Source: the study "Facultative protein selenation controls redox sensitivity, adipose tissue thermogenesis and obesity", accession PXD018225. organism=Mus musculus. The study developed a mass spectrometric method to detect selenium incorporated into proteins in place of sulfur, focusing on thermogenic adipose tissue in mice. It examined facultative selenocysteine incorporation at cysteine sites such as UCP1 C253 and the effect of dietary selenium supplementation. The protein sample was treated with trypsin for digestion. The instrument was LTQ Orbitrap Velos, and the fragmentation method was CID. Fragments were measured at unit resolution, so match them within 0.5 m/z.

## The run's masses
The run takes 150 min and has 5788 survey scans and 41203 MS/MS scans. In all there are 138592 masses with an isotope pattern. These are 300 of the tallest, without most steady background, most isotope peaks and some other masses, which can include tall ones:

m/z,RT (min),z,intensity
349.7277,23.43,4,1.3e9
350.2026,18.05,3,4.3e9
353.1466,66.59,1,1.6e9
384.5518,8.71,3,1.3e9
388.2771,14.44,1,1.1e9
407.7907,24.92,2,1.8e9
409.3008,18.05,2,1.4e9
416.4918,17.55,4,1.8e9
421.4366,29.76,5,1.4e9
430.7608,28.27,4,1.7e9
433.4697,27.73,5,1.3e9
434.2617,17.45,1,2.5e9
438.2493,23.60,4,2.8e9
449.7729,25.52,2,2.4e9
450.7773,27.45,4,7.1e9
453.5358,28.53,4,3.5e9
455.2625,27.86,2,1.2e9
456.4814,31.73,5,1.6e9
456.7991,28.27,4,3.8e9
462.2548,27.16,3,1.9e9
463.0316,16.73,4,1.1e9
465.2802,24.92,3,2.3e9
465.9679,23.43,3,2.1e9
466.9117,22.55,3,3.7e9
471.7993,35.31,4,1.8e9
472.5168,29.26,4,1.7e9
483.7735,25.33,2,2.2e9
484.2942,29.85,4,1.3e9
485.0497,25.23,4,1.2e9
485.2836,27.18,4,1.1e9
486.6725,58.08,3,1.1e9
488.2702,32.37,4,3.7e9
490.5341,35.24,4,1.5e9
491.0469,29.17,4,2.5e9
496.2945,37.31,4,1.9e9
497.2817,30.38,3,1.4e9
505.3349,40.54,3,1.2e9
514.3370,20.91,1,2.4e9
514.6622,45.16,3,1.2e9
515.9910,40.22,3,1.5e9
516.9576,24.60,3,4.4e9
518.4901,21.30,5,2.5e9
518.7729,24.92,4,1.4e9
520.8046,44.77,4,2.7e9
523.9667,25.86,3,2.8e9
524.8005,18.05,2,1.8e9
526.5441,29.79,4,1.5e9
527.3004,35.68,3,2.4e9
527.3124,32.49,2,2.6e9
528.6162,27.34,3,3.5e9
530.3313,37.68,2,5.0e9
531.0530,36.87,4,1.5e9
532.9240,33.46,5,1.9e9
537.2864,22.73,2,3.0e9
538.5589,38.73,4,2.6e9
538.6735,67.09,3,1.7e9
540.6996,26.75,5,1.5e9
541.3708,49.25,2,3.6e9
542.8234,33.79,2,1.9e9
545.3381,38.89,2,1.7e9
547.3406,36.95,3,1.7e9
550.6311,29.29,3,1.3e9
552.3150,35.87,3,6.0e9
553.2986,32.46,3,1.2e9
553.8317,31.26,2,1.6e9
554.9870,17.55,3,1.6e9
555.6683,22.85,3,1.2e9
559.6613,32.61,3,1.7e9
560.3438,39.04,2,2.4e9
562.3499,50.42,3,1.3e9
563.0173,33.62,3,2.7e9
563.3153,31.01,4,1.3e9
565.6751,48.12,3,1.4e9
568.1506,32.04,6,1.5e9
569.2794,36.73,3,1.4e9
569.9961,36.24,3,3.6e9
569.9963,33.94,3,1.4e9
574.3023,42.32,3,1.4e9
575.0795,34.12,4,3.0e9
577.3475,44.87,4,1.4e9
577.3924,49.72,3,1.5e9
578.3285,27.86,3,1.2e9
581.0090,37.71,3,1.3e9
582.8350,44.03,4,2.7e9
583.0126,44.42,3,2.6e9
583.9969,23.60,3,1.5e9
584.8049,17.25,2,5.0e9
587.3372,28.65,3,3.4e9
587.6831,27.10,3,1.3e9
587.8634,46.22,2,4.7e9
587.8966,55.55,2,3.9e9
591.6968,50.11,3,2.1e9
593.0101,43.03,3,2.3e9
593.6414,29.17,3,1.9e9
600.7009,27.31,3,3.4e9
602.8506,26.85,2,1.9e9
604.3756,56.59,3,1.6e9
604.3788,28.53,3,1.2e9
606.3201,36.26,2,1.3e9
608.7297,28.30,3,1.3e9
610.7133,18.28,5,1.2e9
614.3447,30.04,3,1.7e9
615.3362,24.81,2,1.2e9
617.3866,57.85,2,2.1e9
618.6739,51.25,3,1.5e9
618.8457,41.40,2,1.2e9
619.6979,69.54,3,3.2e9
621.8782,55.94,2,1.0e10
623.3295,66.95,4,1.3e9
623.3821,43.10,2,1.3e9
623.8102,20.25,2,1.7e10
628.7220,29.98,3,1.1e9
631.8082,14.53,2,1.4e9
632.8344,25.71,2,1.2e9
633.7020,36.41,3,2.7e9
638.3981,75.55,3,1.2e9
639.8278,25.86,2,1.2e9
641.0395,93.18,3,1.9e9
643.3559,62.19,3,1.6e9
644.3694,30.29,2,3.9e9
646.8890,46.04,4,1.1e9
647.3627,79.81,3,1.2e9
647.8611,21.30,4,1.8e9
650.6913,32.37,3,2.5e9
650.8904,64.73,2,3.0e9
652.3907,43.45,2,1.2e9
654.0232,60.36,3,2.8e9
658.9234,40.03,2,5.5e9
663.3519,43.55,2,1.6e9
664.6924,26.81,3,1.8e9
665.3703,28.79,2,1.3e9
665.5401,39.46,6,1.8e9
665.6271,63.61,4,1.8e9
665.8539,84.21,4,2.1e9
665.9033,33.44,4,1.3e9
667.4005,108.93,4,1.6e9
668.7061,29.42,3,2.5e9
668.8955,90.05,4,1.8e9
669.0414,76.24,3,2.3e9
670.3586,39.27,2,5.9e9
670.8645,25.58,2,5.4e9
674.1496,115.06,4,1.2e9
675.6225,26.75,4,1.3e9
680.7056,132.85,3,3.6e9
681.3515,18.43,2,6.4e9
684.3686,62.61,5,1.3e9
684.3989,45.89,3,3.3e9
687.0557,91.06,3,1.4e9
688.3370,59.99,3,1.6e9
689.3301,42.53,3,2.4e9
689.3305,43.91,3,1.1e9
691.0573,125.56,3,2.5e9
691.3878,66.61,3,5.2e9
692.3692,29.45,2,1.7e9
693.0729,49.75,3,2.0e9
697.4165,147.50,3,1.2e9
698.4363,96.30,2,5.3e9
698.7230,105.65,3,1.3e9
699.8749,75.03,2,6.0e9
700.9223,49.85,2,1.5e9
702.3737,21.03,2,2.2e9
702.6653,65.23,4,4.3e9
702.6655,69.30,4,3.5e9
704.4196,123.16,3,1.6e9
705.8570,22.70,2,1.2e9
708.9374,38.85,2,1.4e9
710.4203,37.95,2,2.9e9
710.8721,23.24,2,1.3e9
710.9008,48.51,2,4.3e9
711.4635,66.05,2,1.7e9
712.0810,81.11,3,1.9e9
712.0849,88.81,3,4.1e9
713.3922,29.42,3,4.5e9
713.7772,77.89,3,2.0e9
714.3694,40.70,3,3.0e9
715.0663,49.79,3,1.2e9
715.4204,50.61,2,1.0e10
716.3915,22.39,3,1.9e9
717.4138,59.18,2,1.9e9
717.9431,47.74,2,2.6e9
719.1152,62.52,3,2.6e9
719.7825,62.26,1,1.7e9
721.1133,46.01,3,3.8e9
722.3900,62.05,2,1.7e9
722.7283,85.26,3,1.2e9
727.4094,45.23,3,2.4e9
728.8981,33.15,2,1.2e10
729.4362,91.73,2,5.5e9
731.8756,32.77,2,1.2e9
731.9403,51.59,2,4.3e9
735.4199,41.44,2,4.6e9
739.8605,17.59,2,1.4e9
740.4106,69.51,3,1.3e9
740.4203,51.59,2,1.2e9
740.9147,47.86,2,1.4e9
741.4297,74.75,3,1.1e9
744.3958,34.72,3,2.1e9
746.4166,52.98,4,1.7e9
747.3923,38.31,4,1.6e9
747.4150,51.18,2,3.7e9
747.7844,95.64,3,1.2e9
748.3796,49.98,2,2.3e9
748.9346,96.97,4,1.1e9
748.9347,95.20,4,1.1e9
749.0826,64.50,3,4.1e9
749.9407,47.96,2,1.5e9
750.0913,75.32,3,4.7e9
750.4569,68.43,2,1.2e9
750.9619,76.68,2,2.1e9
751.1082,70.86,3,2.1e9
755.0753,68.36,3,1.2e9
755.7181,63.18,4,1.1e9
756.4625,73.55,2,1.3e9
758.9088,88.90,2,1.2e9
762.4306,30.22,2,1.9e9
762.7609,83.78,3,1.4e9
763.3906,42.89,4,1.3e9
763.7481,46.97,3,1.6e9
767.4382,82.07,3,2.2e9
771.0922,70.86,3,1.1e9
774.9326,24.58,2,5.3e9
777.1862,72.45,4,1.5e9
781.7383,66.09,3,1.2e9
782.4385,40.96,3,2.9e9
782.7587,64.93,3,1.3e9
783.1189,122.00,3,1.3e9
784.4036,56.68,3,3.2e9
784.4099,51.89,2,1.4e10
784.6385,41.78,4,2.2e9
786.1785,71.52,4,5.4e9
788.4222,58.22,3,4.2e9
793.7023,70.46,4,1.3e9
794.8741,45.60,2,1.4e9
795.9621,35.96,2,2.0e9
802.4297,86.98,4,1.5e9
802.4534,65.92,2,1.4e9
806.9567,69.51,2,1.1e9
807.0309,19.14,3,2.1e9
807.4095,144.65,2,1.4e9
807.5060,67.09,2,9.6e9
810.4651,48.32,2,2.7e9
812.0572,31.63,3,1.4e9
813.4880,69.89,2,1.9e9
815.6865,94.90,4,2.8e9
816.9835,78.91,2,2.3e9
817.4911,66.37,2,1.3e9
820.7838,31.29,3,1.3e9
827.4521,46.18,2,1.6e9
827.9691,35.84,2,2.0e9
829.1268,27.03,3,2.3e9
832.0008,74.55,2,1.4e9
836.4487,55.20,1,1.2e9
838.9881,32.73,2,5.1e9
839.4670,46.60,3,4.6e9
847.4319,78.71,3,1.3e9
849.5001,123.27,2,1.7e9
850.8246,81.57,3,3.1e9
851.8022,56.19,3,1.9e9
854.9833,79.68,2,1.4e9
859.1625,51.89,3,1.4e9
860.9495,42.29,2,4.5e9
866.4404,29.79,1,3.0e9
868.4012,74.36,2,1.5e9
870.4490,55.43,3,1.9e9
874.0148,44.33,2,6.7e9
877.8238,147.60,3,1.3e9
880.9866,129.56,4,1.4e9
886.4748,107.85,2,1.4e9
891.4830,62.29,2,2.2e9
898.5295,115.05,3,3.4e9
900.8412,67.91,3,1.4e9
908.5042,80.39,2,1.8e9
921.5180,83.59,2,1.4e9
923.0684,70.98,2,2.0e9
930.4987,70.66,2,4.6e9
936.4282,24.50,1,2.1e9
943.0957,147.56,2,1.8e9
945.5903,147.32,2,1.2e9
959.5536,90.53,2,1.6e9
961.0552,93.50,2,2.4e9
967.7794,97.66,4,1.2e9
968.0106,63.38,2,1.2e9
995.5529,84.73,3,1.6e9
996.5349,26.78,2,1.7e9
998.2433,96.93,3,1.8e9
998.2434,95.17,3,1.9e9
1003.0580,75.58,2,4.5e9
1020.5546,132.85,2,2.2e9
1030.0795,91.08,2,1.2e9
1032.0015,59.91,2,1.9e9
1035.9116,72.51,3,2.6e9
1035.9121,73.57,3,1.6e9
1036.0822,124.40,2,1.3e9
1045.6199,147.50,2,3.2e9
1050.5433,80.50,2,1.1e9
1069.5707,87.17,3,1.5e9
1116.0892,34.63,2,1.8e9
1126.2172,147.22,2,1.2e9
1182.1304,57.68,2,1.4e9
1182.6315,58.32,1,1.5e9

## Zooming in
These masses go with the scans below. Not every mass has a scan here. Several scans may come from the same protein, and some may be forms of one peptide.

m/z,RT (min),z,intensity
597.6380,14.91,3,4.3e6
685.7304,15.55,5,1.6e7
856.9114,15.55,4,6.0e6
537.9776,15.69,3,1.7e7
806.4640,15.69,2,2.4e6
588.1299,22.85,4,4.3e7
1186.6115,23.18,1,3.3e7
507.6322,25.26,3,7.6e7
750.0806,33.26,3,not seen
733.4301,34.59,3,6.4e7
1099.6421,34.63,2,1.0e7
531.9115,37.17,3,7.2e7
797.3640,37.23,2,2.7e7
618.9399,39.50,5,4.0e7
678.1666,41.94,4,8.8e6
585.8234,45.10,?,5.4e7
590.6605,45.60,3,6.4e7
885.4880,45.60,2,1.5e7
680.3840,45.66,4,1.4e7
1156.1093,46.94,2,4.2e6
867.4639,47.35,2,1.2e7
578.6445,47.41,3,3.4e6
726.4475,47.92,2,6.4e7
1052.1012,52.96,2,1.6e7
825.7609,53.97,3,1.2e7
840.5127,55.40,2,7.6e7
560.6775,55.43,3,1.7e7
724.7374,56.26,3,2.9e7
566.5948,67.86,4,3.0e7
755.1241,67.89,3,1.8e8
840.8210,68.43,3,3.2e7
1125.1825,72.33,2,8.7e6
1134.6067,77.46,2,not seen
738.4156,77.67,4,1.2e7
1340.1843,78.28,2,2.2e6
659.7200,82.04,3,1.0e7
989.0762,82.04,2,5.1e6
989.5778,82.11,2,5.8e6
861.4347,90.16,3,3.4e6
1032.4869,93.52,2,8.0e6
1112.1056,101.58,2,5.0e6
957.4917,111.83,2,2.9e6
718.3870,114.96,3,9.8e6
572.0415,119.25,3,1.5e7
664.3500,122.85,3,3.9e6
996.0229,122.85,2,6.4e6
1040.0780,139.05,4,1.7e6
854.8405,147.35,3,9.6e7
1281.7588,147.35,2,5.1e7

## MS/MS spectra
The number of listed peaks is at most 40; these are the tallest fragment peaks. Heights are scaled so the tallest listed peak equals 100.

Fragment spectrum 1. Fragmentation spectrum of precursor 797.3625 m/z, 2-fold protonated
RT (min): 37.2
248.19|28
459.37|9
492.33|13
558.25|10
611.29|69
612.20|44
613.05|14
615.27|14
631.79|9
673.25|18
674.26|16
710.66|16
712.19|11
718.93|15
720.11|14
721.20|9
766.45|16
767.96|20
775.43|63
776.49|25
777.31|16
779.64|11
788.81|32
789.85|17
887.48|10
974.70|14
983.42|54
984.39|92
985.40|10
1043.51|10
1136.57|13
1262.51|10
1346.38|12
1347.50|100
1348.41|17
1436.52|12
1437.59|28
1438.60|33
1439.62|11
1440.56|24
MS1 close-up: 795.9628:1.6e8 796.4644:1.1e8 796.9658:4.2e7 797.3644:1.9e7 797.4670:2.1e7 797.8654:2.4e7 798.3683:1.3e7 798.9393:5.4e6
Peaks accounted for:
b5++: 492.33
y5+: 611.29
prec-H2O++: 788.81
b5+: 983.42
y9+: 1136.57
Sequence: (tmt)-C(nem)HWSDMFTGR 85% or another sequence or form 15%
Protein: Ran GTPase-activating protein 1 (Rangap1, P46061)

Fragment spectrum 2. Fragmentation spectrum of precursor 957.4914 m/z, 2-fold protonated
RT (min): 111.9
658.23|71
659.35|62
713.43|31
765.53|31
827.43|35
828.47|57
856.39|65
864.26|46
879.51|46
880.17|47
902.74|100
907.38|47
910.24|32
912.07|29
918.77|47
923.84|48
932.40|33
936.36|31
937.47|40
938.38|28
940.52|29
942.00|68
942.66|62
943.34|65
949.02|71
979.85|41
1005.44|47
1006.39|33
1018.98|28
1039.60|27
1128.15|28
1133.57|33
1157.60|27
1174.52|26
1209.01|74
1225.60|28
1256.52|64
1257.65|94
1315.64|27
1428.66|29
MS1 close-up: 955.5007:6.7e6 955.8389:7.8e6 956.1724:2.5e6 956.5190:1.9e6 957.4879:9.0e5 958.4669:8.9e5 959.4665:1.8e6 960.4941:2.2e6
Peaks accounted for:
y5+: 658.23
b4+: 713.43
b8+: 1256.52
Sequence: (tmt)-EQLLSIC(nem)DAALC(nem)R 60% or another sequence or form 40%
Protein: Single-strand selective monofunctional uracil DNA glycosylase (Smug1, Q6P5C5), if the peptide is right

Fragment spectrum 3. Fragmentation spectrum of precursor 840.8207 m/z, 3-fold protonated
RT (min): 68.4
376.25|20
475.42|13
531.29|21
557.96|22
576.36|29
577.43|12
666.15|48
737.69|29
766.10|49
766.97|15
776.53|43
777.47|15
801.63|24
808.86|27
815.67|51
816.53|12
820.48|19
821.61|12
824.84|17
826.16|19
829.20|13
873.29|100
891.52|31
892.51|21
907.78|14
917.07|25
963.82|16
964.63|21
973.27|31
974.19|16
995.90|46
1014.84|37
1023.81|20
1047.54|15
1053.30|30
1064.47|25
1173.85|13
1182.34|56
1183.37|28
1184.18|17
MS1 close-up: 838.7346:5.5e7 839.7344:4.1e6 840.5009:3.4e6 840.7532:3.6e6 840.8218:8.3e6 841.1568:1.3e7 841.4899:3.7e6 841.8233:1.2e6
Peaks accounted for:
y1+: 376.25
y2+: 475.42
b3+: 531.29
b6++: 557.96
y3+: 576.36
y3+ 13C: 577.43
b8++: 666.15
b9++: 737.69
b10++: 766.10
y5+: 776.53
y5+ 13C: 777.47
b11++: 815.67
b12++: 873.29
y6+: 891.52
y6+ 13C: 892.51
b14++: 973.27
y14++: 995.90
b15++: 1023.81
y8+: 1047.54
y15++: 1053.30
Sequence: (tmt)-ADDK(tmt)LISEE(me)GVDSLTVK(tmt) 65% or (tmt)-ADDK(tmt)LISE(me)EGVDSLTVK(tmt) 25%
The doubt is over which residue is modified.
Protein: Mitochondrial proton/calcium exchanger protein (Letm1, Q9Z2I0)

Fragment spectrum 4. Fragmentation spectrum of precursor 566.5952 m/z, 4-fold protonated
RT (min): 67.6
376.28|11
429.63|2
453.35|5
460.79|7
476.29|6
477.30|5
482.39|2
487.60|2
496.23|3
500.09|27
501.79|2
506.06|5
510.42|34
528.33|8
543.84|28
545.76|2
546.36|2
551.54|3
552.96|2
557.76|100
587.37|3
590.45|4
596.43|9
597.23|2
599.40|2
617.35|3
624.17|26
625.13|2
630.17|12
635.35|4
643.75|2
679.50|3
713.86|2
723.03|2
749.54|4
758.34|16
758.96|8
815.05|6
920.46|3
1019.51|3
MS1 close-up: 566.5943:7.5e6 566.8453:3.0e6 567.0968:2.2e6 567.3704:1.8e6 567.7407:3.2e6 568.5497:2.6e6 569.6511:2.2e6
Peaks accounted for:
y1+: 376.28
b7++: 587.37
y4-H2O+: 617.35
y4+: 635.35
b9++: 679.50
b11++: 758.34
b12++: 815.05
Sequence: (tmt)-SDLK(tmt)AEALASAIASTK(tmt) 99%
Protein: Armadillo repeat-containing protein 1 (Armc1, Q9D7A8)

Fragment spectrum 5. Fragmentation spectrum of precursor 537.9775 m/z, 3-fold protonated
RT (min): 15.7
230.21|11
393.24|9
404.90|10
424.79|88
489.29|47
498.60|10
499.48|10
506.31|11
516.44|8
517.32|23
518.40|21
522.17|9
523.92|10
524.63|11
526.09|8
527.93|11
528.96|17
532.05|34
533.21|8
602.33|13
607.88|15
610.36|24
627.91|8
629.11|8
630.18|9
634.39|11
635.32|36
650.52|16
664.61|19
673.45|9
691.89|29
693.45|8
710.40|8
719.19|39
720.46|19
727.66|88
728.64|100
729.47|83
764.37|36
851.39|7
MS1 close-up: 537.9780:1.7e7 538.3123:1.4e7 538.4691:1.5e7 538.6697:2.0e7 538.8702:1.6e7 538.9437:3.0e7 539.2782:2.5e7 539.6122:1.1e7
Peaks accounted for:
b1+: 393.24
y6++: 424.79
y7++: 489.29
b2+: 506.31
y3-NH3+: 602.33
y9++: 610.36
b3+: 635.32
y4-NH3+: 673.45
b9-H2O++: 710.40
b9++: 719.19
b4+: 764.37
b5+: 851.39
Sequence: (tmt)-YIEESAASK(tmt)R 99%
Protein: Mitochondrial proton/calcium exchanger protein (Letm1, Q9Z2I0)

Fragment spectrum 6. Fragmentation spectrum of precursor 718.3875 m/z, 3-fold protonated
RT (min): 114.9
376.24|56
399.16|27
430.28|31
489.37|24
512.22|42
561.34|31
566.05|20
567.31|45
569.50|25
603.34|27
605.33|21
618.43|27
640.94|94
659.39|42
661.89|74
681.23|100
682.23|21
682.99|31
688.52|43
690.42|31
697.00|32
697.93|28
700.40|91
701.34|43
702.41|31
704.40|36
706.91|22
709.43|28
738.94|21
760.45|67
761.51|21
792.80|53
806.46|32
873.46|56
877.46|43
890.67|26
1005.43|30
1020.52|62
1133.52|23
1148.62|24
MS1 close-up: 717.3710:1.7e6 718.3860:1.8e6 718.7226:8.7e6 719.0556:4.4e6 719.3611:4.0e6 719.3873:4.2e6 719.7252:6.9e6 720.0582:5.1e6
Peaks accounted for:
y3+: 399.16
b2-H2O+: 430.28
y4+: 512.22
b3+: 561.34
y9-H2O++: 566.05
b9++: 567.31
y15+++: 569.50
b4+: 618.43
b10++: 640.94
y5+: 659.39
b11-H2O++: 688.52
b12-H2O++: 738.94
y6+: 760.45
y6+ 13C: 761.51
b6+: 806.46
y7+: 873.46
b7+: 877.46
b8+: 1005.43
y8+: 1020.52
b9+: 1133.52
y9+: 1148.62
Sequence: (tmt)-SMIGSTAQQFLTFLSHR 99%
Protein: Phosphatidylinositol 3,4,5-trisphosphate 5-phosphatase 2 (Inppl1, Q6P549)

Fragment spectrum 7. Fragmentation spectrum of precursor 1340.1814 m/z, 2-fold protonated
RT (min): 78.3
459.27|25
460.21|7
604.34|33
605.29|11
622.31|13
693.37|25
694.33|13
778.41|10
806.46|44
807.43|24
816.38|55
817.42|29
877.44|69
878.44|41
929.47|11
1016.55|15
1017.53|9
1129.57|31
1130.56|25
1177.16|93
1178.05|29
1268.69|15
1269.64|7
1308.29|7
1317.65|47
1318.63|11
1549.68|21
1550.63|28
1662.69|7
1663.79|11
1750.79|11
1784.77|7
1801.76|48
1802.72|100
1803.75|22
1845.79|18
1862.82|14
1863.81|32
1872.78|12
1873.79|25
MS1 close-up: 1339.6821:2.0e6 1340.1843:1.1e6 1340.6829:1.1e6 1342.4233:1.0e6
Peaks accounted for:
b3+: 459.27
b3+ 13C: 460.21
y2+: 604.34
y2+ 13C: 605.29
b4+: 622.31
b5+: 693.37
b5+ 13C: 694.33
a6+: 778.41
b6+: 806.46
b6+ 13C: 807.43
y4+: 816.38
y4+ 13C: 817.42
b7+: 877.44
b7+ 13C: 878.44
y5+: 929.47
y6+: 1016.55
y6+ 13C: 1017.53
y7+: 1129.57
y7+ 13C: 1130.56
b14+: 1549.68
b15+: 1662.69
y14-NH3+: 1784.77
y14+: 1801.76
b17-NH3+: 1845.79
b17+: 1862.82
y15+: 1872.78
Sequence: (tmt)-GGDYALAPGSQTSDLSLPDC(nem)K(tmt) as its M+1 isotope 99%
Protein: a variant or close relative of H-2 class I histocompatibility antigen, D-B alpha chain (H2-D1, P01899)

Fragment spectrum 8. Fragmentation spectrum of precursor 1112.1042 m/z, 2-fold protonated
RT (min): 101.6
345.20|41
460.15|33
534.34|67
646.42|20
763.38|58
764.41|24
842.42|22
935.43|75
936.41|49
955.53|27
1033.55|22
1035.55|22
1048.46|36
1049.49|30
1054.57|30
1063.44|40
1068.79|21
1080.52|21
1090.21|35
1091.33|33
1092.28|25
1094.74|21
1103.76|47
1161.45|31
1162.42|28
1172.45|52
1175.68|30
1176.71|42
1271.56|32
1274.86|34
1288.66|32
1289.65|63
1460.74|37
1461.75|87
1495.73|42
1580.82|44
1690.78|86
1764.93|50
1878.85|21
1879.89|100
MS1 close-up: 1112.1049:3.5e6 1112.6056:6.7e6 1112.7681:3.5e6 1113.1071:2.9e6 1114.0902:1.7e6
Peaks accounted for:
b1+: 345.20
b2+: 460.15
y3+: 534.34
y5+: 763.38
y5+ 13C: 764.41
y7+: 935.43
y7+ 13C: 936.41
y8+: 1048.46
y8+ 13C: 1049.49
y9+: 1161.45
y9+ 13C: 1162.42
b9+: 1175.68
y10+: 1274.86
b10+: 1288.66
b12+: 1460.74
y16+: 1878.85
Sequence: (tmt)-N(deam)DLGVGYLLLGDNDSAK(tmt) 80% or another sequence or form 20%
Protein: Aspartyl/asparaginyl beta-hydroxylase (Asph, Q8BSY0), if the peptide is right

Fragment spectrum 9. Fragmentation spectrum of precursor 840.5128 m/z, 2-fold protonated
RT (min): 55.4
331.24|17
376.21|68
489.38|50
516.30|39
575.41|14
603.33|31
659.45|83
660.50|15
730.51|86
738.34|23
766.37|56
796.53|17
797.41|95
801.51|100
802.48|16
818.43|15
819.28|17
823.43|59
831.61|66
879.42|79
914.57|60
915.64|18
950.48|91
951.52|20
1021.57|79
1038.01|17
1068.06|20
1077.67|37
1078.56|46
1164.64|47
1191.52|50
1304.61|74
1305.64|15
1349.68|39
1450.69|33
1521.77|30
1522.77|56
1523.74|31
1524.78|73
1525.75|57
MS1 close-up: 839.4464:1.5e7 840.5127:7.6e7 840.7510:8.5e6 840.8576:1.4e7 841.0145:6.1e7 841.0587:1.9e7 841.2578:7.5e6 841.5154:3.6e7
Peaks accounted for:
b1+: 331.24
y1+: 376.21
y2+: 489.38
b3+: 516.30
a4+: 575.41
b4+: 603.33
y4+: 659.45
y4+ 13C: 660.50
y5+: 730.51
a5+: 738.34
b5+: 766.37
y6+: 801.51
y6+ 13C: 802.48
prec-H2O++: 831.61
b6+: 879.42
y7+: 914.57
y7+ 13C: 915.64
b7+: 950.48
b7+ 13C: 951.52
b8+: 1021.57
y8+: 1077.67
b9+: 1078.56
y9+: 1164.64
b10+: 1191.52
b11+: 1304.61
b11+ 13C: 1305.64
y11+: 1349.68
Sequence: (tmt)-TGQSYLAAGLLK(tmt) 99%
Protein: Peroxisomal trans-2-enoyl-CoA reductase (Pecr, Q99MZ7)

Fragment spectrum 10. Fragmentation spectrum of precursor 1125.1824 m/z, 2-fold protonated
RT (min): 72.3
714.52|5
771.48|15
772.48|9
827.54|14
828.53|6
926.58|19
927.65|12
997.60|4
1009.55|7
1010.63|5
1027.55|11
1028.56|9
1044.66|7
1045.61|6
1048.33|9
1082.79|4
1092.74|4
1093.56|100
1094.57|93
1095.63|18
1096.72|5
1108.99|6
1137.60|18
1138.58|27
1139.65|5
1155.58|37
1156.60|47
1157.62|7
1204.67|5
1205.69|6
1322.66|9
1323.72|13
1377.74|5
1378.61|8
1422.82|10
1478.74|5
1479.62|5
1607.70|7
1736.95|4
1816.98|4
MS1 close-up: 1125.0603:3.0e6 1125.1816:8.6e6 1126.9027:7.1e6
Peaks accounted for: -
Sequence: not identified

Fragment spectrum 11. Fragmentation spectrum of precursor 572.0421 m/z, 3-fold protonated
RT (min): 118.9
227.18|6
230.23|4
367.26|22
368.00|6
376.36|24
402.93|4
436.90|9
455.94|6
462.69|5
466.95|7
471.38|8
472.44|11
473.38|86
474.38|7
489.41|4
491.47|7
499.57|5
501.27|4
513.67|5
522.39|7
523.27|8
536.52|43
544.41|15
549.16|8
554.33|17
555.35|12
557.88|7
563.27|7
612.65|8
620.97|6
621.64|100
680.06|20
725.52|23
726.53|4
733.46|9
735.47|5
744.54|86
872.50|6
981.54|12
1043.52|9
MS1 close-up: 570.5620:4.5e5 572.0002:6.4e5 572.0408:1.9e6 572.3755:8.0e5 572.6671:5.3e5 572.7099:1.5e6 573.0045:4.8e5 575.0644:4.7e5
Peaks accounted for:
y1+: 376.36
b6++: 436.90
y2+: 473.38
y2+ 13C: 474.38
b8++: 522.39
y3-H2O+: 554.33
b10++: 621.64
b5+: 725.52
b5+ 13C: 726.53
b6+: 872.50
b8+: 1043.52
Sequence: (tmt)-IVIGLFGNVVPK(tmt) 99%
Protein: Peptidyl-prolyl cis-trans isomerase C (Ppic, P30412)

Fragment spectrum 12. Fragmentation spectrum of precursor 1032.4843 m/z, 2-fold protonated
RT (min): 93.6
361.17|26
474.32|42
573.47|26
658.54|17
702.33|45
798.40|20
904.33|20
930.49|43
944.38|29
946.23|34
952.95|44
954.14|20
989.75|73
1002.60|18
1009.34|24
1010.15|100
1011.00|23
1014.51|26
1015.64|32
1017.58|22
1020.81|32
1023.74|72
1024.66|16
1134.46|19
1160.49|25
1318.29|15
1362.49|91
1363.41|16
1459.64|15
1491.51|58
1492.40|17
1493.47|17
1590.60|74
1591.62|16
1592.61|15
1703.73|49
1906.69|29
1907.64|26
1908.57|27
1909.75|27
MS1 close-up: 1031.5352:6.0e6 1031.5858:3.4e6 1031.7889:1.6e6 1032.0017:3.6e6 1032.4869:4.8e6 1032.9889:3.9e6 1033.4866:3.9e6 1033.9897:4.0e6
Peaks accounted for:
b1+: 361.17
b2+: 474.32
b3+: 573.47
b4+: 702.33
y7+: 904.33
b5+: 930.49
prec-H2O++: 1023.74
y9+: 1134.46
b7+: 1160.49
y10+: 1362.49
y10+ 13C: 1363.41
b10+: 1459.64
y11+: 1491.51
y11+ 13C: 1492.40
y12+: 1590.60
y12+ 13C: 1591.62
y13+: 1703.73
Sequence: (tmt)-MIVEC(nem)VMNNATC(nem)TR 99%
Protein: Fatty acid-binding protein 5 (Fabp5, Q05816)

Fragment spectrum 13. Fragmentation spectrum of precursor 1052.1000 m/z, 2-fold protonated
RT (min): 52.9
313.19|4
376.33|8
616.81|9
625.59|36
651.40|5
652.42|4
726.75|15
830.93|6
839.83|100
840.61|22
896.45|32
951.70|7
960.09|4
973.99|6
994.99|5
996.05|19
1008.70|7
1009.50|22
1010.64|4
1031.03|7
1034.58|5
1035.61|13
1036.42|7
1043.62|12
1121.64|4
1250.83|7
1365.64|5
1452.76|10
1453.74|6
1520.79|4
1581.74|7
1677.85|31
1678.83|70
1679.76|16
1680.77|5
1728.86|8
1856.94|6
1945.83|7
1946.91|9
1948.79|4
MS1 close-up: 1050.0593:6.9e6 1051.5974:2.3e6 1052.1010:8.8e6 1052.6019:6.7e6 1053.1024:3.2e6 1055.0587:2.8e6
Peaks accounted for:
b3+: 313.19
y1+: 376.33
y3+: 651.40
y8++: 726.75
y10++: 839.83
y11++: 896.45
y12++: 960.09
y13++: 996.05
y4+: 1008.70
y5+: 1121.64
b11+: 1452.76
b11+ 13C: 1453.74
y10+: 1677.85
Sequence: (ac)-AAQIPESDQIK(tmt)QFK(tmt) 99%
Protein: Mitochondrial import inner membrane translocase subunit Tim9 (Timm9, Q9WV98)

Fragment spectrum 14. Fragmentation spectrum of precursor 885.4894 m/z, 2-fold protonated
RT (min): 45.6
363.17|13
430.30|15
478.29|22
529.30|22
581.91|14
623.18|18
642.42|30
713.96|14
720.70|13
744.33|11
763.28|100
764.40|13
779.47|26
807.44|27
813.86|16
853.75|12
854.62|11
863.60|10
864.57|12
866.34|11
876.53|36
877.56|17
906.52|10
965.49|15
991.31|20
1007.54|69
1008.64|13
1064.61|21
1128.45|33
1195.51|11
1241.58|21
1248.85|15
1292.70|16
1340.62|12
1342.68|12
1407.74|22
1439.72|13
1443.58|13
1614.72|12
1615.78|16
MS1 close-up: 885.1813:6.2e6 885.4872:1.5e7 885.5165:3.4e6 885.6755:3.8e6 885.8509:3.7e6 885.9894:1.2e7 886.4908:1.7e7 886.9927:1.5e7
Peaks accounted for:
y3+: 363.17
b2+: 430.30
y4+: 478.29
b3+: 529.30
b4+: 642.42
y13++: 720.70
y7+: 763.28
y7+ 13C: 764.40
b5+: 779.47
a6+: 864.57
prec-H2O++: 876.53
y9+: 991.31
b7+: 1007.54
b7+ 13C: 1008.64
b8+: 1064.61
y10+: 1128.45
y11+: 1241.58
b10+: 1292.70
y12+: 1340.62
b11+: 1407.74
y13+: 1439.72
Sequence: (tmt)-TVVLHIDGLDDTSR 99%
Protein: Armadillo repeat-containing protein 1 (Armc1, Q9D7A8)

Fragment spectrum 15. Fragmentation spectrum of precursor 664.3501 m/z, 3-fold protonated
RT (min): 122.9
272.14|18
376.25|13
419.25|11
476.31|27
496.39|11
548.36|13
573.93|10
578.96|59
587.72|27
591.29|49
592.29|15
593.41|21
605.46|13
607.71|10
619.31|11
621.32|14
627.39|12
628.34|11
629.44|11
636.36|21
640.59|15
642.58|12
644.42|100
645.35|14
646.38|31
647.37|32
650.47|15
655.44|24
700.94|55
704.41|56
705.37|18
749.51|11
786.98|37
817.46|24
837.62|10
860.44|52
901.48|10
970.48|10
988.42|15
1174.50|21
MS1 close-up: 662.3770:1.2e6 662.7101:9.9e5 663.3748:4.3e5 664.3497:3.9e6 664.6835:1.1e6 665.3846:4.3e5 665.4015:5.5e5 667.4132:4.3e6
Peaks accounted for:
y2+: 272.14
y3+: 419.25
y4+: 476.31
b7-H2O++: 578.96
b7++: 587.72
y5+: 591.29
y5+ 13C: 592.29
b8++: 644.42
b4-H2O+: 655.44
b9++: 700.94
y6+: 704.41
y6+ 13C: 705.37
b10-H2O++: 749.51
b11++: 786.98
y7+: 817.46
b12++: 860.44
b5+: 901.48
b6-H2O+: 970.48
b6+: 988.42
b7+: 1174.50
Sequence: (tmt)-TLTQC(nem)SWLLDGFPR 99%
Protein: GTP:AMP phosphotransferase AK3, mitochondrial (Ak3, Q9WTP7)

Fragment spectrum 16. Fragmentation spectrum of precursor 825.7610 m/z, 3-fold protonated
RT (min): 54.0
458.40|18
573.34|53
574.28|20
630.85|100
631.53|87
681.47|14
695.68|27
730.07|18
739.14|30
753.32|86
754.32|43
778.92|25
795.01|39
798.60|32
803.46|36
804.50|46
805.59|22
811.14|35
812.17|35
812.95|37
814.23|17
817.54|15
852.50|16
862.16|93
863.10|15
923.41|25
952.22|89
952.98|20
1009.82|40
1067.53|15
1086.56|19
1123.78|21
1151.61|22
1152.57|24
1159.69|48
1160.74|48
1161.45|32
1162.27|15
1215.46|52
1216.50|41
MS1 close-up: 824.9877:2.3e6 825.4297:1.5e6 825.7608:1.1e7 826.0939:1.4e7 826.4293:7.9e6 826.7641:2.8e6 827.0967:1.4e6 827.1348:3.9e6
Peaks accounted for:
b2+: 458.40
b3+ or b6++: 573.34
b7++: 630.85
b8++: 695.68
b9-H2O++: 730.07
b9++: 739.14
y6+: 753.32
y6+ 13C: 754.32
y7+: 852.50
b11++: 862.16
y14++: 952.22
y15++: 1009.82
y9+: 1086.56
y10+: 1215.46
y10+ 13C: 1216.50
Sequence: (tmt)-LDDK(tmt)NTDESFVPGYNFR 90%
Protein: P2X purinoceptor 7 (P2rx7, Q9Z1M0)

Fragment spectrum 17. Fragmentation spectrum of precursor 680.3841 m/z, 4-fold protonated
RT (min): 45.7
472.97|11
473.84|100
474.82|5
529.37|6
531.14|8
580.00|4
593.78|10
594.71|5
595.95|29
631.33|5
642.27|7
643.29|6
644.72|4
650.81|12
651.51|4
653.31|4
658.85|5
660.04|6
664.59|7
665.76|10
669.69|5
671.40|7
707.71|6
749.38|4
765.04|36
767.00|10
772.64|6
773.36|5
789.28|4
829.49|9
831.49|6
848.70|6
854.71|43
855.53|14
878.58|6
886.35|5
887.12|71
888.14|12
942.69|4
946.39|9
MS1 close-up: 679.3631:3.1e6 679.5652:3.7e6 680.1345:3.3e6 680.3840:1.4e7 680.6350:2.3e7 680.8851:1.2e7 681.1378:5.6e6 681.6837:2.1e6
Peaks accounted for:
b5++: 472.97
y10+++ or y6++: 473.84
b7++: 593.78
y8++: 595.95
b8++: 650.81
y9++: 653.31
b10++: 765.04
y11++: 767.00
b11++: 829.49
y12++: 831.49
b12++: 887.12
y6+: 946.39
Sequence: (tmt)-K(tmt)AGTQIENIDEDFRD(-h2o)GLK(tmt) 85% or another sequence or form 15%
Protein: Alpha-actinin-4 (Actn4, P57780)

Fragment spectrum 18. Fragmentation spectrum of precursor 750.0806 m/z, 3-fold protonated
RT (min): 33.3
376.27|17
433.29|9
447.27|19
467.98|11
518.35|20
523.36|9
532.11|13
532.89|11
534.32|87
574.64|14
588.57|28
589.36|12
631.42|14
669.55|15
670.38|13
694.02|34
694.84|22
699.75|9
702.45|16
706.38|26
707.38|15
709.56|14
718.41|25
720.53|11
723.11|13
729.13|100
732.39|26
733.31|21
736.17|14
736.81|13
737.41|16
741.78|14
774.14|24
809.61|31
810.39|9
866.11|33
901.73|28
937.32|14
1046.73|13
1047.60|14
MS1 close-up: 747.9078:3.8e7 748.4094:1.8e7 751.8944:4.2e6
Peaks accounted for:
y1+: 376.27
y2+: 447.27
b5++: 467.98
y3+: 518.35
b7++: 588.57
y4+: 631.42
y5+: 702.45
b9++: 709.56
b10++: 774.14
b11++: 809.61
b12++: 866.11
b13++: 901.73
b14++: 937.32
b6+: 1047.60
Sequence: (tmt)-FQEYHIQQNEALAAK(tmt) 99%
Protein: Mitochondrial import inner membrane translocase subunit Tim9 (Timm9, Q9WV98)

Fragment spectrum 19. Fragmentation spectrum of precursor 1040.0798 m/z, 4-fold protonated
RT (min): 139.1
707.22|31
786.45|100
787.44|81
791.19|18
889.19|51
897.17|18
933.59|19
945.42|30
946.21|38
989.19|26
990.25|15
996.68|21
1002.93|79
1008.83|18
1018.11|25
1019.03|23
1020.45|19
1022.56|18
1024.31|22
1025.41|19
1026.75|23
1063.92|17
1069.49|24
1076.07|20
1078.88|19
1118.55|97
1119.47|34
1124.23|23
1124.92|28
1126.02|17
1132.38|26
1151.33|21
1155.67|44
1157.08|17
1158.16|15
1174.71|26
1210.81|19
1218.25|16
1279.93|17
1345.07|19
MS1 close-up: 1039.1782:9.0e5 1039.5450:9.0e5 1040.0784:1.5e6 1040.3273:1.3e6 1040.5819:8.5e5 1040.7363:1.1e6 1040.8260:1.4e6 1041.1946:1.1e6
Peaks accounted for:
b9++: 707.22
y5+: 786.45
b11++: 791.19
b13++: 889.19
y6+: 933.59
b14++: 945.42
b15++: 989.19
y7+: 1020.45
b22++: 1345.07
Sequence: (tmt)-K(tmt)ILDPNSGEPAPVLSSPTPTDLSTFLSFPSPEK(tmt) as its M+1 isotope 90%
Protein: Ran GTPase-activating protein 1 (Rangap1, P46061)

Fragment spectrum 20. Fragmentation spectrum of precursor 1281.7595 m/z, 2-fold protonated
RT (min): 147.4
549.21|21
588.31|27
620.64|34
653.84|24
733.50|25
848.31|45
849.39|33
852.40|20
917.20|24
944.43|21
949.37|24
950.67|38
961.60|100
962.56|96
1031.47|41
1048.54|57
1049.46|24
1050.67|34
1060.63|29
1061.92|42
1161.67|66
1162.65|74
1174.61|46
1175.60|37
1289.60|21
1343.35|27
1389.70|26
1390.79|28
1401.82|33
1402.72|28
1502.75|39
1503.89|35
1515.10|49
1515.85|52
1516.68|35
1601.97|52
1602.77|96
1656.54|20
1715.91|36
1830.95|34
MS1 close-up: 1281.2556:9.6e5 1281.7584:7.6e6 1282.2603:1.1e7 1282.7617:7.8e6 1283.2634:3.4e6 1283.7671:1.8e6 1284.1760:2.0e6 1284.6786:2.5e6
Peaks accounted for:
y3+: 588.31
b4+: 733.50
b5+: 848.31
y6-NH3+: 944.43
b6+: 949.37
y6+: 961.60
b7-NH3+: 1031.47
b7+: 1048.54
b7+ 13C: 1049.46
y7+: 1060.63
b8+: 1161.67
y8+: 1174.61
y8+ 13C: 1175.60
y10+: 1401.82
y10+ 13C: 1402.72
b11+: 1502.75
b11+ 13C: 1503.89
y11+: 1515.10
b12+: 1601.97
Sequence: (tmt)-VYQIDTVINLNVPFEVIK(tmt) 99%
Protein: GTP:AMP phosphotransferase AK3, mitochondrial (Ak3, Q9WTP7)

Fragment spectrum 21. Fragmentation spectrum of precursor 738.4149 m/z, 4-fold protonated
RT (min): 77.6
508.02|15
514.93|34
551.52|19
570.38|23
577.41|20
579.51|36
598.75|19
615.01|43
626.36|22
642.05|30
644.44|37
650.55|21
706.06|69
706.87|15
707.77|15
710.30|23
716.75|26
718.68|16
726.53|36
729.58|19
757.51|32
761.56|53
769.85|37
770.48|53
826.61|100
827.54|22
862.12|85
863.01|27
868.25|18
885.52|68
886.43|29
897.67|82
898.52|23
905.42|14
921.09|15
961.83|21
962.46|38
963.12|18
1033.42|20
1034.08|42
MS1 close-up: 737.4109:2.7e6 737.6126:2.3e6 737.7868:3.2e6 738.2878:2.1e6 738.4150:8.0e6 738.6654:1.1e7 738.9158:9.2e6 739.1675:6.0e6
Peaks accounted for:
y11+++: 551.52
y7++: 577.41
b4-H2O+: 626.36
b4+: 644.44
b10++: 650.55
y9++: 706.06
b5+: 757.51
y10++ or y17+++: 769.85
y11++: 826.61
y12++: 862.12
b6+: 885.52
b6+ 13C: 886.43
y13++: 897.67
y14++: 962.46
Sequence: (tmt)-LEATLQE(me)EAAIQQEHLEELK(tmt)R 65% or (tmt)-LEATLQEE(me)AAIQQEHLEELK(tmt)R 25%
The doubt is over which residue is modified.
Protein: Mitochondrial proton/calcium exchanger protein (Letm1, Q9Z2I0)

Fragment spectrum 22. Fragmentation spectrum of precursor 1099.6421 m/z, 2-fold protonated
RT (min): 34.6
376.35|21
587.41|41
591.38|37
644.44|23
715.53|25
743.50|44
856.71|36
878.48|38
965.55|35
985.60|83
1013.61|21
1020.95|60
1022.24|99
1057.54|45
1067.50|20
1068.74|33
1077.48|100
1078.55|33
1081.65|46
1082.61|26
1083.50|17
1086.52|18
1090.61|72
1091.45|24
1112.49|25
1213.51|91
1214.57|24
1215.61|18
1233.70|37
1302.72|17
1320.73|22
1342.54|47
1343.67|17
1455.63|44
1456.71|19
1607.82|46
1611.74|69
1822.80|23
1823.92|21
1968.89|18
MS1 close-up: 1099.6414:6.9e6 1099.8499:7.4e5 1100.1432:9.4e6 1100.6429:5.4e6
Peaks accounted for:
y1+: 376.35
b1+: 587.41
y3+: 591.38
b2+: 644.44
a3+: 715.53
b3+: 743.50
b4+: 856.71
y6+: 878.48
y7+: 965.55
b5+: 985.60
b6-H2O+: 1068.74
b6+: 1086.52
prec-H2O++: 1090.61
y8+: 1112.49
y9+: 1213.51
y9+ 13C: 1214.57
b7+: 1233.70
b8-H2O+: 1302.72
b8+: 1320.73
y10+: 1342.54
y10+ 13C: 1343.67
y11+: 1455.63
y11+ 13C: 1456.71
b11+: 1607.82
y13+: 1611.74
b13+: 1822.80
b13+ 13C: 1823.92
Sequence: (tmt)-K(tmt)GVLETFSGTETNK(tmt) 99%
Protein: GTP:AMP phosphotransferase AK3, mitochondrial (Ak3, Q9WTP7)

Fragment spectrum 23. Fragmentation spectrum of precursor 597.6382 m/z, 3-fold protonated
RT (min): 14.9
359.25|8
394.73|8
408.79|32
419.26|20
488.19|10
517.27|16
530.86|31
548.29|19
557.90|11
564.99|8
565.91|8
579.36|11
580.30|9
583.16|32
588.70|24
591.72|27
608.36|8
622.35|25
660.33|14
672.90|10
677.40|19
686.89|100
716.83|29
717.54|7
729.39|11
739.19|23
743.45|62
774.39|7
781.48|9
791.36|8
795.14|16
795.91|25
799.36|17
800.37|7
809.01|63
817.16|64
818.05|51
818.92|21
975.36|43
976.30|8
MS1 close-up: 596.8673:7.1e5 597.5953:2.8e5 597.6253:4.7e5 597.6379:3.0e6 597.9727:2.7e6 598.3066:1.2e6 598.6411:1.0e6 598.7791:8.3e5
Peaks accounted for:
b1+: 359.25
b5++: 408.79
y3+: 419.26
y8++: 488.19
b3+: 517.27
y4+: 548.29
b8++: 557.90
prec-H2O+++: 591.72
b9++: 622.35
b4+: 660.33
y5+: 677.40
b10++: 686.89
y12++: 716.83
b11++: 743.45
y6-NH3+: 774.39
y6+: 791.36
b12++: 809.01
y8+: 975.36
y8+ 13C: 976.30
Sequence: (tmt)-ETGE(me)RPSNEEIMR 80% or (tmt)-ETGER(me)PSNEEIMR 10% or another sequence or form 10%
The doubt is over which residue is modified.
Protein: Mitochondrial proton/calcium exchanger protein (Letm1, Q9Z2I0)

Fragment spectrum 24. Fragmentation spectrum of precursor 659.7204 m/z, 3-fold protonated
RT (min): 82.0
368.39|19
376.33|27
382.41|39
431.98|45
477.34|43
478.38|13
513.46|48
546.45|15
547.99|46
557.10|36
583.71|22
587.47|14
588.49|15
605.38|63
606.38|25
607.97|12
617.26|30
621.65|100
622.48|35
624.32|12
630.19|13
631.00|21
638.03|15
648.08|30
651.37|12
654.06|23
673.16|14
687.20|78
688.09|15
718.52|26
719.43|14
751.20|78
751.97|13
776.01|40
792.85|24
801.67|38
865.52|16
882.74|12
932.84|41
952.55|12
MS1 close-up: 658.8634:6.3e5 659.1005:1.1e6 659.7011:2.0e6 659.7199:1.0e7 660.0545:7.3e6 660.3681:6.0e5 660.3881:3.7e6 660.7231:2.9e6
Peaks accounted for:
y1+: 376.33
b4++: 382.41
b5++: 431.98
y2+: 477.34
y2+ 13C: 478.38
b6++: 513.46
b7-H2O++: 547.99
b7++: 557.10
y3+: 605.38
y3+ 13C: 606.38
y8++: 607.97
prec-H2O+++: 654.06
b9++: 687.20
y4+: 718.52
y4+ 13C: 719.43
b10++: 751.20
b11++: 801.67
y5+: 865.52
y6+: 952.55
Sequence: (tmt)-IWPHVYSFLQTK(tmt) 99%
Protein: GTP:AMP phosphotransferase AK3, mitochondrial (Ak3, Q9WTP7)

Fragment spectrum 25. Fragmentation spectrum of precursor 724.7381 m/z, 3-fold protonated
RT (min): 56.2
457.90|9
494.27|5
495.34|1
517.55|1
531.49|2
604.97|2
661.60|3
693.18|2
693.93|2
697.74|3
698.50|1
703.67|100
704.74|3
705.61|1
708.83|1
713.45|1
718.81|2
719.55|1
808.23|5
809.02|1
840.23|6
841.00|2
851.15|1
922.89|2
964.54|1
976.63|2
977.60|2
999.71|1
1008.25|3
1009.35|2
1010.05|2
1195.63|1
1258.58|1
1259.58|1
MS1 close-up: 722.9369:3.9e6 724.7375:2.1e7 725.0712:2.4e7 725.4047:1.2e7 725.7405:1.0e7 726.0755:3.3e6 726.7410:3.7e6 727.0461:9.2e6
Peaks accounted for:
b4++: 457.90
y4+: 494.27
y4+ 13C: 495.34
b5++: 531.49
b7++: 661.60
prec-H2O+++: 718.81
b11++: 840.23
Sequence: (tmt)-VIK(tmt)DFM(ox)IQGGDFTAR 99%
Protein: Peptidyl-prolyl cis-trans isomerase C (Ppic, P30412)

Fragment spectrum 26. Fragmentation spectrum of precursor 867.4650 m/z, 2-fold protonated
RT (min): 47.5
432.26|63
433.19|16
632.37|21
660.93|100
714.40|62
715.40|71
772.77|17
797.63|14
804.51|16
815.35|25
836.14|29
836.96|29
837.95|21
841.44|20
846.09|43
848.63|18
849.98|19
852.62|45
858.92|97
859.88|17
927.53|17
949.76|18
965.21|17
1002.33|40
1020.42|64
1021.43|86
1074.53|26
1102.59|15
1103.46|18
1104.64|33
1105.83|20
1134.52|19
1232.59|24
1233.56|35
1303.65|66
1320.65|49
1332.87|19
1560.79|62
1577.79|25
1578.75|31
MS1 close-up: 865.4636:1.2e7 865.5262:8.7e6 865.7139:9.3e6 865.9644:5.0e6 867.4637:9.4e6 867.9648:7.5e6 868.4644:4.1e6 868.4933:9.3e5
Peaks accounted for:
b2+: 432.26
b2+ 13C: 433.19
b4+: 632.37
y6+: 714.40
b5-H2O+: 715.40
b6+: 804.51
prec-H2O++: 858.92
b8+: 1020.42
y10+: 1102.59
b10+: 1232.59
Sequence: (tmt)-SDAETATDLVVLDR 90%
Protein: Endoribonuclease Dicer (Dicer1, Q8R418)

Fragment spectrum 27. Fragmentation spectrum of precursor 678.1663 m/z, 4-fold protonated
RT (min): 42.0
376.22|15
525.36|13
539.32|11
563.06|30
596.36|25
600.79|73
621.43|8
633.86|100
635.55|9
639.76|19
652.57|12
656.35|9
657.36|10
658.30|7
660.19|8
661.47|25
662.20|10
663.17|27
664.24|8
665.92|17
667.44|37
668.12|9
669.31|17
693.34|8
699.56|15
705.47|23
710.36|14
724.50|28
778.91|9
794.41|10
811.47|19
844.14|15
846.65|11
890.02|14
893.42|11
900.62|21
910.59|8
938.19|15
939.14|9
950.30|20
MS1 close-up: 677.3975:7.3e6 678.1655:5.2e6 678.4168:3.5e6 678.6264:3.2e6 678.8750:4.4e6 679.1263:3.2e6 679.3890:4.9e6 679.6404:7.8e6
Peaks accounted for:
y1+: 376.22
y2+: 539.32
b9+++: 563.06
y3+: 596.36
b10+++: 600.79
y9++ or b11+++: 633.86
b12+++: 667.44
y4-NH3+: 693.34
y4+: 710.36
y5-NH3+: 794.41
y5+: 811.47
b9++: 844.14
b10++: 900.62
y6+: 910.59
b11++: 950.30
Sequence: (tmt)-K(tmt)SADK(tmt)NLEIIVTNGYK(tmt) 99%
Protein: Acyl-CoA-binding domain-containing protein 5 (Acbd5, Q5XG73)

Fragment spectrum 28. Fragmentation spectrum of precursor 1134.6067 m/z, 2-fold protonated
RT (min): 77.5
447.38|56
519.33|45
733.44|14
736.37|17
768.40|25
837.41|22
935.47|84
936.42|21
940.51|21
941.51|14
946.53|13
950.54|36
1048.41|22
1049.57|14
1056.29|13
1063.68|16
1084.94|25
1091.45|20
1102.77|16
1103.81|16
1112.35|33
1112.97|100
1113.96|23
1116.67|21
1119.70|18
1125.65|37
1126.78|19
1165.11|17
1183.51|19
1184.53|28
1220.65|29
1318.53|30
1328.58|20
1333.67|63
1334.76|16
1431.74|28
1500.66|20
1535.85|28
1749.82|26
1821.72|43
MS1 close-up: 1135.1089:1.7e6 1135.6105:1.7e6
Peaks accounted for:
y2+: 447.38
b3+: 519.33
b5+: 733.44
y5+: 736.37
y13++: 768.40
y6+: 837.41
b7+: 935.47
b7+ 13C: 936.42
y7+: 950.54
b8+: 1048.41
prec-H2O++: 1125.65
y10+: 1220.65
b11+: 1318.53
y11+: 1333.67
y11+ 13C: 1334.76
b12+: 1431.74
y13+: 1535.85
y15+: 1749.82
b16+: 1821.72
Sequence: (tmt)-SSDLTSDLGNVLTSSN(deam)AK(tmt) 99%
Protein: Acyl-CoA-binding domain-containing protein 5 (Acbd5, Q5XG73)

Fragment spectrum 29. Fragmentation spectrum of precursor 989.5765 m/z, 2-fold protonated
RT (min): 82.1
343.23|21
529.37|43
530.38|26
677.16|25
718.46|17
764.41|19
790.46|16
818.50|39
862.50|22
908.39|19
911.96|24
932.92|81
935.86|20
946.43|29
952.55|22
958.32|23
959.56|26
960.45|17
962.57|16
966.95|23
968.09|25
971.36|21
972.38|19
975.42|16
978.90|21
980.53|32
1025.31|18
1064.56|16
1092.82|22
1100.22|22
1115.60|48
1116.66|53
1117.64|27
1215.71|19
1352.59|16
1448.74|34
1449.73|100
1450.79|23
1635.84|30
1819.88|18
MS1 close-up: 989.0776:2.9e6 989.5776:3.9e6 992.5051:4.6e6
Peaks accounted for:
b1+: 343.23
b2+: 529.37
y4+: 718.46
b5+: 862.50
y6+: 952.55
prec-H2O++: 980.53
y7+: 1115.60
y10+: 1448.74
Sequence: (tmt)-IWPHVYSFLQTK(tmt) as its M+1 isotope 70% or another sequence or form 30%
Protein: GTP:AMP phosphotransferase AK3, mitochondrial (Ak3, Q9WTP7), if the peptide is right

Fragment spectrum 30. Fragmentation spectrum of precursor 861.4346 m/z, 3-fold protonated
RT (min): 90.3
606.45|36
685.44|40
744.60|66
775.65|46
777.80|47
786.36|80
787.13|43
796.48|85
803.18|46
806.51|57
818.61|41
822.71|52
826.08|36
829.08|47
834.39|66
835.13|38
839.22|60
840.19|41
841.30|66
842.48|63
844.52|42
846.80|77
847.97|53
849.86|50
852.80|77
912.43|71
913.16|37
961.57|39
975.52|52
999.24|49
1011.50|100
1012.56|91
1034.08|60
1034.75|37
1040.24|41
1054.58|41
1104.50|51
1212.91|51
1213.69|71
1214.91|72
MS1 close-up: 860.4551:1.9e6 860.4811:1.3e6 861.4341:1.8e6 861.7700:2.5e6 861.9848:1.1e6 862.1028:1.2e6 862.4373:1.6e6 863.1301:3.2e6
Peaks accounted for:
y3+: 606.45
b3+: 685.44
y11++: 786.36
b5+: 912.43
y15++: 999.24
b6+: 1011.50
Sequence: (tmt)-QC(nem)VINVPSLC(nem)GMDHTEK(tmt) 90%
Protein: Protein kinase C (Prkca, Q4VA93)

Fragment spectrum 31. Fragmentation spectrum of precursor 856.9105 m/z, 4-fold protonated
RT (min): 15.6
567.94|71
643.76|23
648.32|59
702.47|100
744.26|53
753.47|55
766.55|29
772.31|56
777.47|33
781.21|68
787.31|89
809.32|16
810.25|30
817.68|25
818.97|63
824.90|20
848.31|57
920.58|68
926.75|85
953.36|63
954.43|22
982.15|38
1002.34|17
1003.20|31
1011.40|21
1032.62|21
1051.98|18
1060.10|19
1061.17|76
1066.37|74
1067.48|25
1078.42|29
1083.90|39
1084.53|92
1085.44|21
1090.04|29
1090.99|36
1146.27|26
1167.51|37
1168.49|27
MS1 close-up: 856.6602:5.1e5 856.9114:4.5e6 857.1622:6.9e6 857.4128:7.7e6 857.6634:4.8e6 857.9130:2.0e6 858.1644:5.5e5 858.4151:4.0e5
Peaks accounted for:
b6++: 567.94
b4+: 648.32
b9++: 702.47
b17+++: 753.47
b5+: 777.47
b11++: 810.25
b19+++: 824.90
y22+++: 926.75
y7+: 953.36
y7+ 13C: 954.43
b14++: 982.15
y17++: 1011.40
b15++: 1032.62
b16-H2O++: 1051.98
y18-H2O++: 1060.10
b16++: 1061.17
y8+: 1066.37
y8+ 13C: 1067.48
y20++: 1146.27
y9+: 1167.51
y9+ 13C: 1168.49
Sequence: (tmt)-SSEDEK(tmt)PGDESSQQTGHTIVC(nem)AHQDR 99%
Protein: Acyl-CoA-binding domain-containing protein 5 (Acbd5, Q5XG73)

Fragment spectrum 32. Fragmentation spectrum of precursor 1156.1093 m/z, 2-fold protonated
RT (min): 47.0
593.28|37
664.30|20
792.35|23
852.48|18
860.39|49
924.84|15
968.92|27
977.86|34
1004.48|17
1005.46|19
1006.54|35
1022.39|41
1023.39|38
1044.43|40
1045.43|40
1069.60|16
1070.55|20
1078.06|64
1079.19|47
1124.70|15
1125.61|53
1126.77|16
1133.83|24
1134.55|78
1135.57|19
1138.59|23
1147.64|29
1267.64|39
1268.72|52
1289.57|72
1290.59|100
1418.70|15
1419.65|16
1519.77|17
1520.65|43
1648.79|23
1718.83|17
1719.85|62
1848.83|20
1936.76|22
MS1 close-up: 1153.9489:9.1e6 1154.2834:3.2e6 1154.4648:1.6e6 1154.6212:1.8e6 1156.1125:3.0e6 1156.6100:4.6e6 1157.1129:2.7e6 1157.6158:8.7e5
Peaks accounted for:
b3+: 593.28
b4+: 664.30
b5+: 792.35
y12++: 860.39
y13++: 924.84
b7+: 1044.43
y8+: 1267.64
y9+: 1418.70
y9+ 13C: 1419.65
y10+: 1519.77
y12+: 1718.83
Sequence: (tmt)-AYEAQTEPVLQYYQK(tmt), carrying a sodium ion in place of a proton (+21.982 Da) at an undetermined site 40% or another sequence or form 60%
Protein: GTP:AMP phosphotransferase AK3, mitochondrial (Ak3, Q9WTP7), if the peptide is right

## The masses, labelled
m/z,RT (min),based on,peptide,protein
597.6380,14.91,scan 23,(tmt)-ETGE(me)RPSNEEIMR (site uncertain),Letm1
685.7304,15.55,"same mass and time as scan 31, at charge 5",(tmt)-SSEDEK(tmt)PGDESSQQTGHTIVC(nem)AHQDR,Acbd5
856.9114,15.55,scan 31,(tmt)-SSEDEK(tmt)PGDESSQQTGHTIVC(nem)AHQDR,Acbd5
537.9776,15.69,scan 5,(tmt)-YIEESAASK(tmt)R,Letm1
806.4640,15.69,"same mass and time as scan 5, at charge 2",(tmt)-YIEESAASK(tmt)R,Letm1
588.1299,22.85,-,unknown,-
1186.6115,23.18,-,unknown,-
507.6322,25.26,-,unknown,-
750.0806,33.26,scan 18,(tmt)-FQEYHIQQNEALAAK(tmt),Timm9
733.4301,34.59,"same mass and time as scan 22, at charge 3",(tmt)-K(tmt)GVLETFSGTETNK(tmt),Ak3
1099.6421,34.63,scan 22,(tmt)-K(tmt)GVLETFSGTETNK(tmt),Ak3
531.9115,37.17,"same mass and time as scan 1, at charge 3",(tmt)-C(nem)HWSDMFTGR,Rangap1
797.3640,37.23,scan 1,(tmt)-C(nem)HWSDMFTGR,Rangap1
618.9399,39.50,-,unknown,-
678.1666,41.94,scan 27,(tmt)-K(tmt)SADK(tmt)NLEIIVTNGYK(tmt),Acbd5
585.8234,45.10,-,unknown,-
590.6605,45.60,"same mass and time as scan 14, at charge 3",(tmt)-TVVLHIDGLDDTSR,Armc1
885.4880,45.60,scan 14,(tmt)-TVVLHIDGLDDTSR,Armc1
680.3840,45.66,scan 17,(tmt)-K(tmt)AGTQIENIDEDFRD(-h2o)GLK(tmt),Actn4
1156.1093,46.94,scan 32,(tmt)-AYEAQTEPVLQYYQK(tmt) + a sodium ion in place of a proton (+21.982 Da) (site open) (only a guess),"Ak3, if the peptide is right"
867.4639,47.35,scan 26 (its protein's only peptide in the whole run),(tmt)-SDAETATDLVVLDR,Dicer1 (rests on one peptide)
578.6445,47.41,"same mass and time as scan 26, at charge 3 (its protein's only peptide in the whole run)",(tmt)-SDAETATDLVVLDR,Dicer1 (rests on one peptide)
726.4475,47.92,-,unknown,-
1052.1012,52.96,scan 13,(ac)-AAQIPESDQIK(tmt)QFK(tmt),Timm9
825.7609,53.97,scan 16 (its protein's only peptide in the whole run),(tmt)-LDDK(tmt)NTDESFVPGYNFR,P2rx7 (rests on one peptide)
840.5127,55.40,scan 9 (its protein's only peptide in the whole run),(tmt)-TGQSYLAAGLLK(tmt),Pecr (rests on one peptide)
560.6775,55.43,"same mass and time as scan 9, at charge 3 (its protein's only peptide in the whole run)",(tmt)-TGQSYLAAGLLK(tmt),Pecr (rests on one peptide)
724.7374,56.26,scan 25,(tmt)-VIK(tmt)DFM(ox)IQGGDFTAR,Ppic
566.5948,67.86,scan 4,(tmt)-SDLK(tmt)AEALASAIASTK(tmt),Armc1
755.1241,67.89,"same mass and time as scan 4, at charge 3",(tmt)-SDLK(tmt)AEALASAIASTK(tmt),Armc1
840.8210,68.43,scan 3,(tmt)-ADDK(tmt)LISEE(me)GVDSLTVK(tmt) (site uncertain),Letm1
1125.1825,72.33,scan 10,unknown,-
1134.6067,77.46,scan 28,(tmt)-SSDLTSDLGNVLTSSN(deam)AK(tmt),Acbd5
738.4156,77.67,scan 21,(tmt)-LEATLQE(me)EAAIQQEHLEELK(tmt)R (site uncertain),Letm1
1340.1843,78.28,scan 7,(tmt)-GGDYALAPGSQTSDLSLPDC(nem)K(tmt) as its M+1 isotope,a variant or close relative of H2-D1
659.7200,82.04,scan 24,(tmt)-IWPHVYSFLQTK(tmt),Ak3
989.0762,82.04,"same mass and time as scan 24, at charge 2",(tmt)-IWPHVYSFLQTK(tmt),Ak3
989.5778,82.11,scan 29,(tmt)-IWPHVYSFLQTK(tmt) as its M+1 isotope (uncertain),"Ak3, if the peptide is right"
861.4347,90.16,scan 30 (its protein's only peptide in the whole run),(tmt)-QC(nem)VINVPSLC(nem)GMDHTEK(tmt),Prkca (rests on one peptide)
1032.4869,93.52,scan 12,(tmt)-MIVEC(nem)VMNNATC(nem)TR,Fabp5
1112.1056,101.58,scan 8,(tmt)-N(deam)DLGVGYLLLGDNDSAK(tmt) (uncertain),"Asph, if the peptide is right"
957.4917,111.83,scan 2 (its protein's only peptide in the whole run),(tmt)-EQLLSIC(nem)DAALC(nem)R (uncertain),"Smug1, if the peptide is right (rests on one peptide)"
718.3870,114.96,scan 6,(tmt)-SMIGSTAQQFLTFLSHR,Inppl1
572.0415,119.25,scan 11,(tmt)-IVIGLFGNVVPK(tmt),Ppic
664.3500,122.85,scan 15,(tmt)-TLTQC(nem)SWLLDGFPR,Ak3
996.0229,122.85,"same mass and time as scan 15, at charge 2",(tmt)-TLTQC(nem)SWLLDGFPR,Ak3
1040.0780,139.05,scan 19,(tmt)-K(tmt)ILDPNSGEPAPVLSSPTPTDLSTFLSFPSPEK(tmt) as its M+1 isotope,Rangap1
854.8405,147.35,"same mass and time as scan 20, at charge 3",(tmt)-VYQIDTVINLNVPFEVIK(tmt),Ak3
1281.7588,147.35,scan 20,(tmt)-VYQIDTVINLNVPFEVIK(tmt),Ak3

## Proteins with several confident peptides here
- Scans 1 and 19: 2 peptides of Ran GTPase-activating protein 1 (Rangap1, P46061). These scans cover residues 82-91 and 415-447 of its 589 residues.
- Scans 3, 5, 21 and 23: 4 peptides of Mitochondrial proton/calcium exchanger protein (Letm1, Q9Z2I0). These scans cover residues 294-306, 356-372, 465-485 and 597-606 of its 738 residues.
- Scans 4 and 14: 2 peptides of Armadillo repeat-containing protein 1 (Armc1, Q9D7A8). These scans cover residues 144-157 and 189-204 of its 282 residues.
- Scans 11 and 25: 2 peptides of Peptidyl-prolyl cis-trans isomerase C (Ppic, P30412). These scans cover residues 54-65 and 90-104 of its 212 residues.
- Scans 13 and 18: 2 peptides of Mitochondrial import inner membrane translocase subunit Tim9 (Timm9, Q9WV98). These scans cover residues 2-15 and 67-81 of its 89 residues.
- Scans 15, 20, 22 and 24: 4 peptides of GTP:AMP phosphotransferase AK3, mitochondrial (Ak3, Q9WTP7). These scans cover residues 81-94, 105-122 and 190-215 of its 227 residues. Scans 29 and 32 may belong here too.
- Scans 27, 28 and 31: 3 peptides of Acyl-CoA-binding domain-containing protein 5 (Acbd5, Q5XG73). These scans cover residues 159-176, 216-231 and 252-277 of its 508 residues.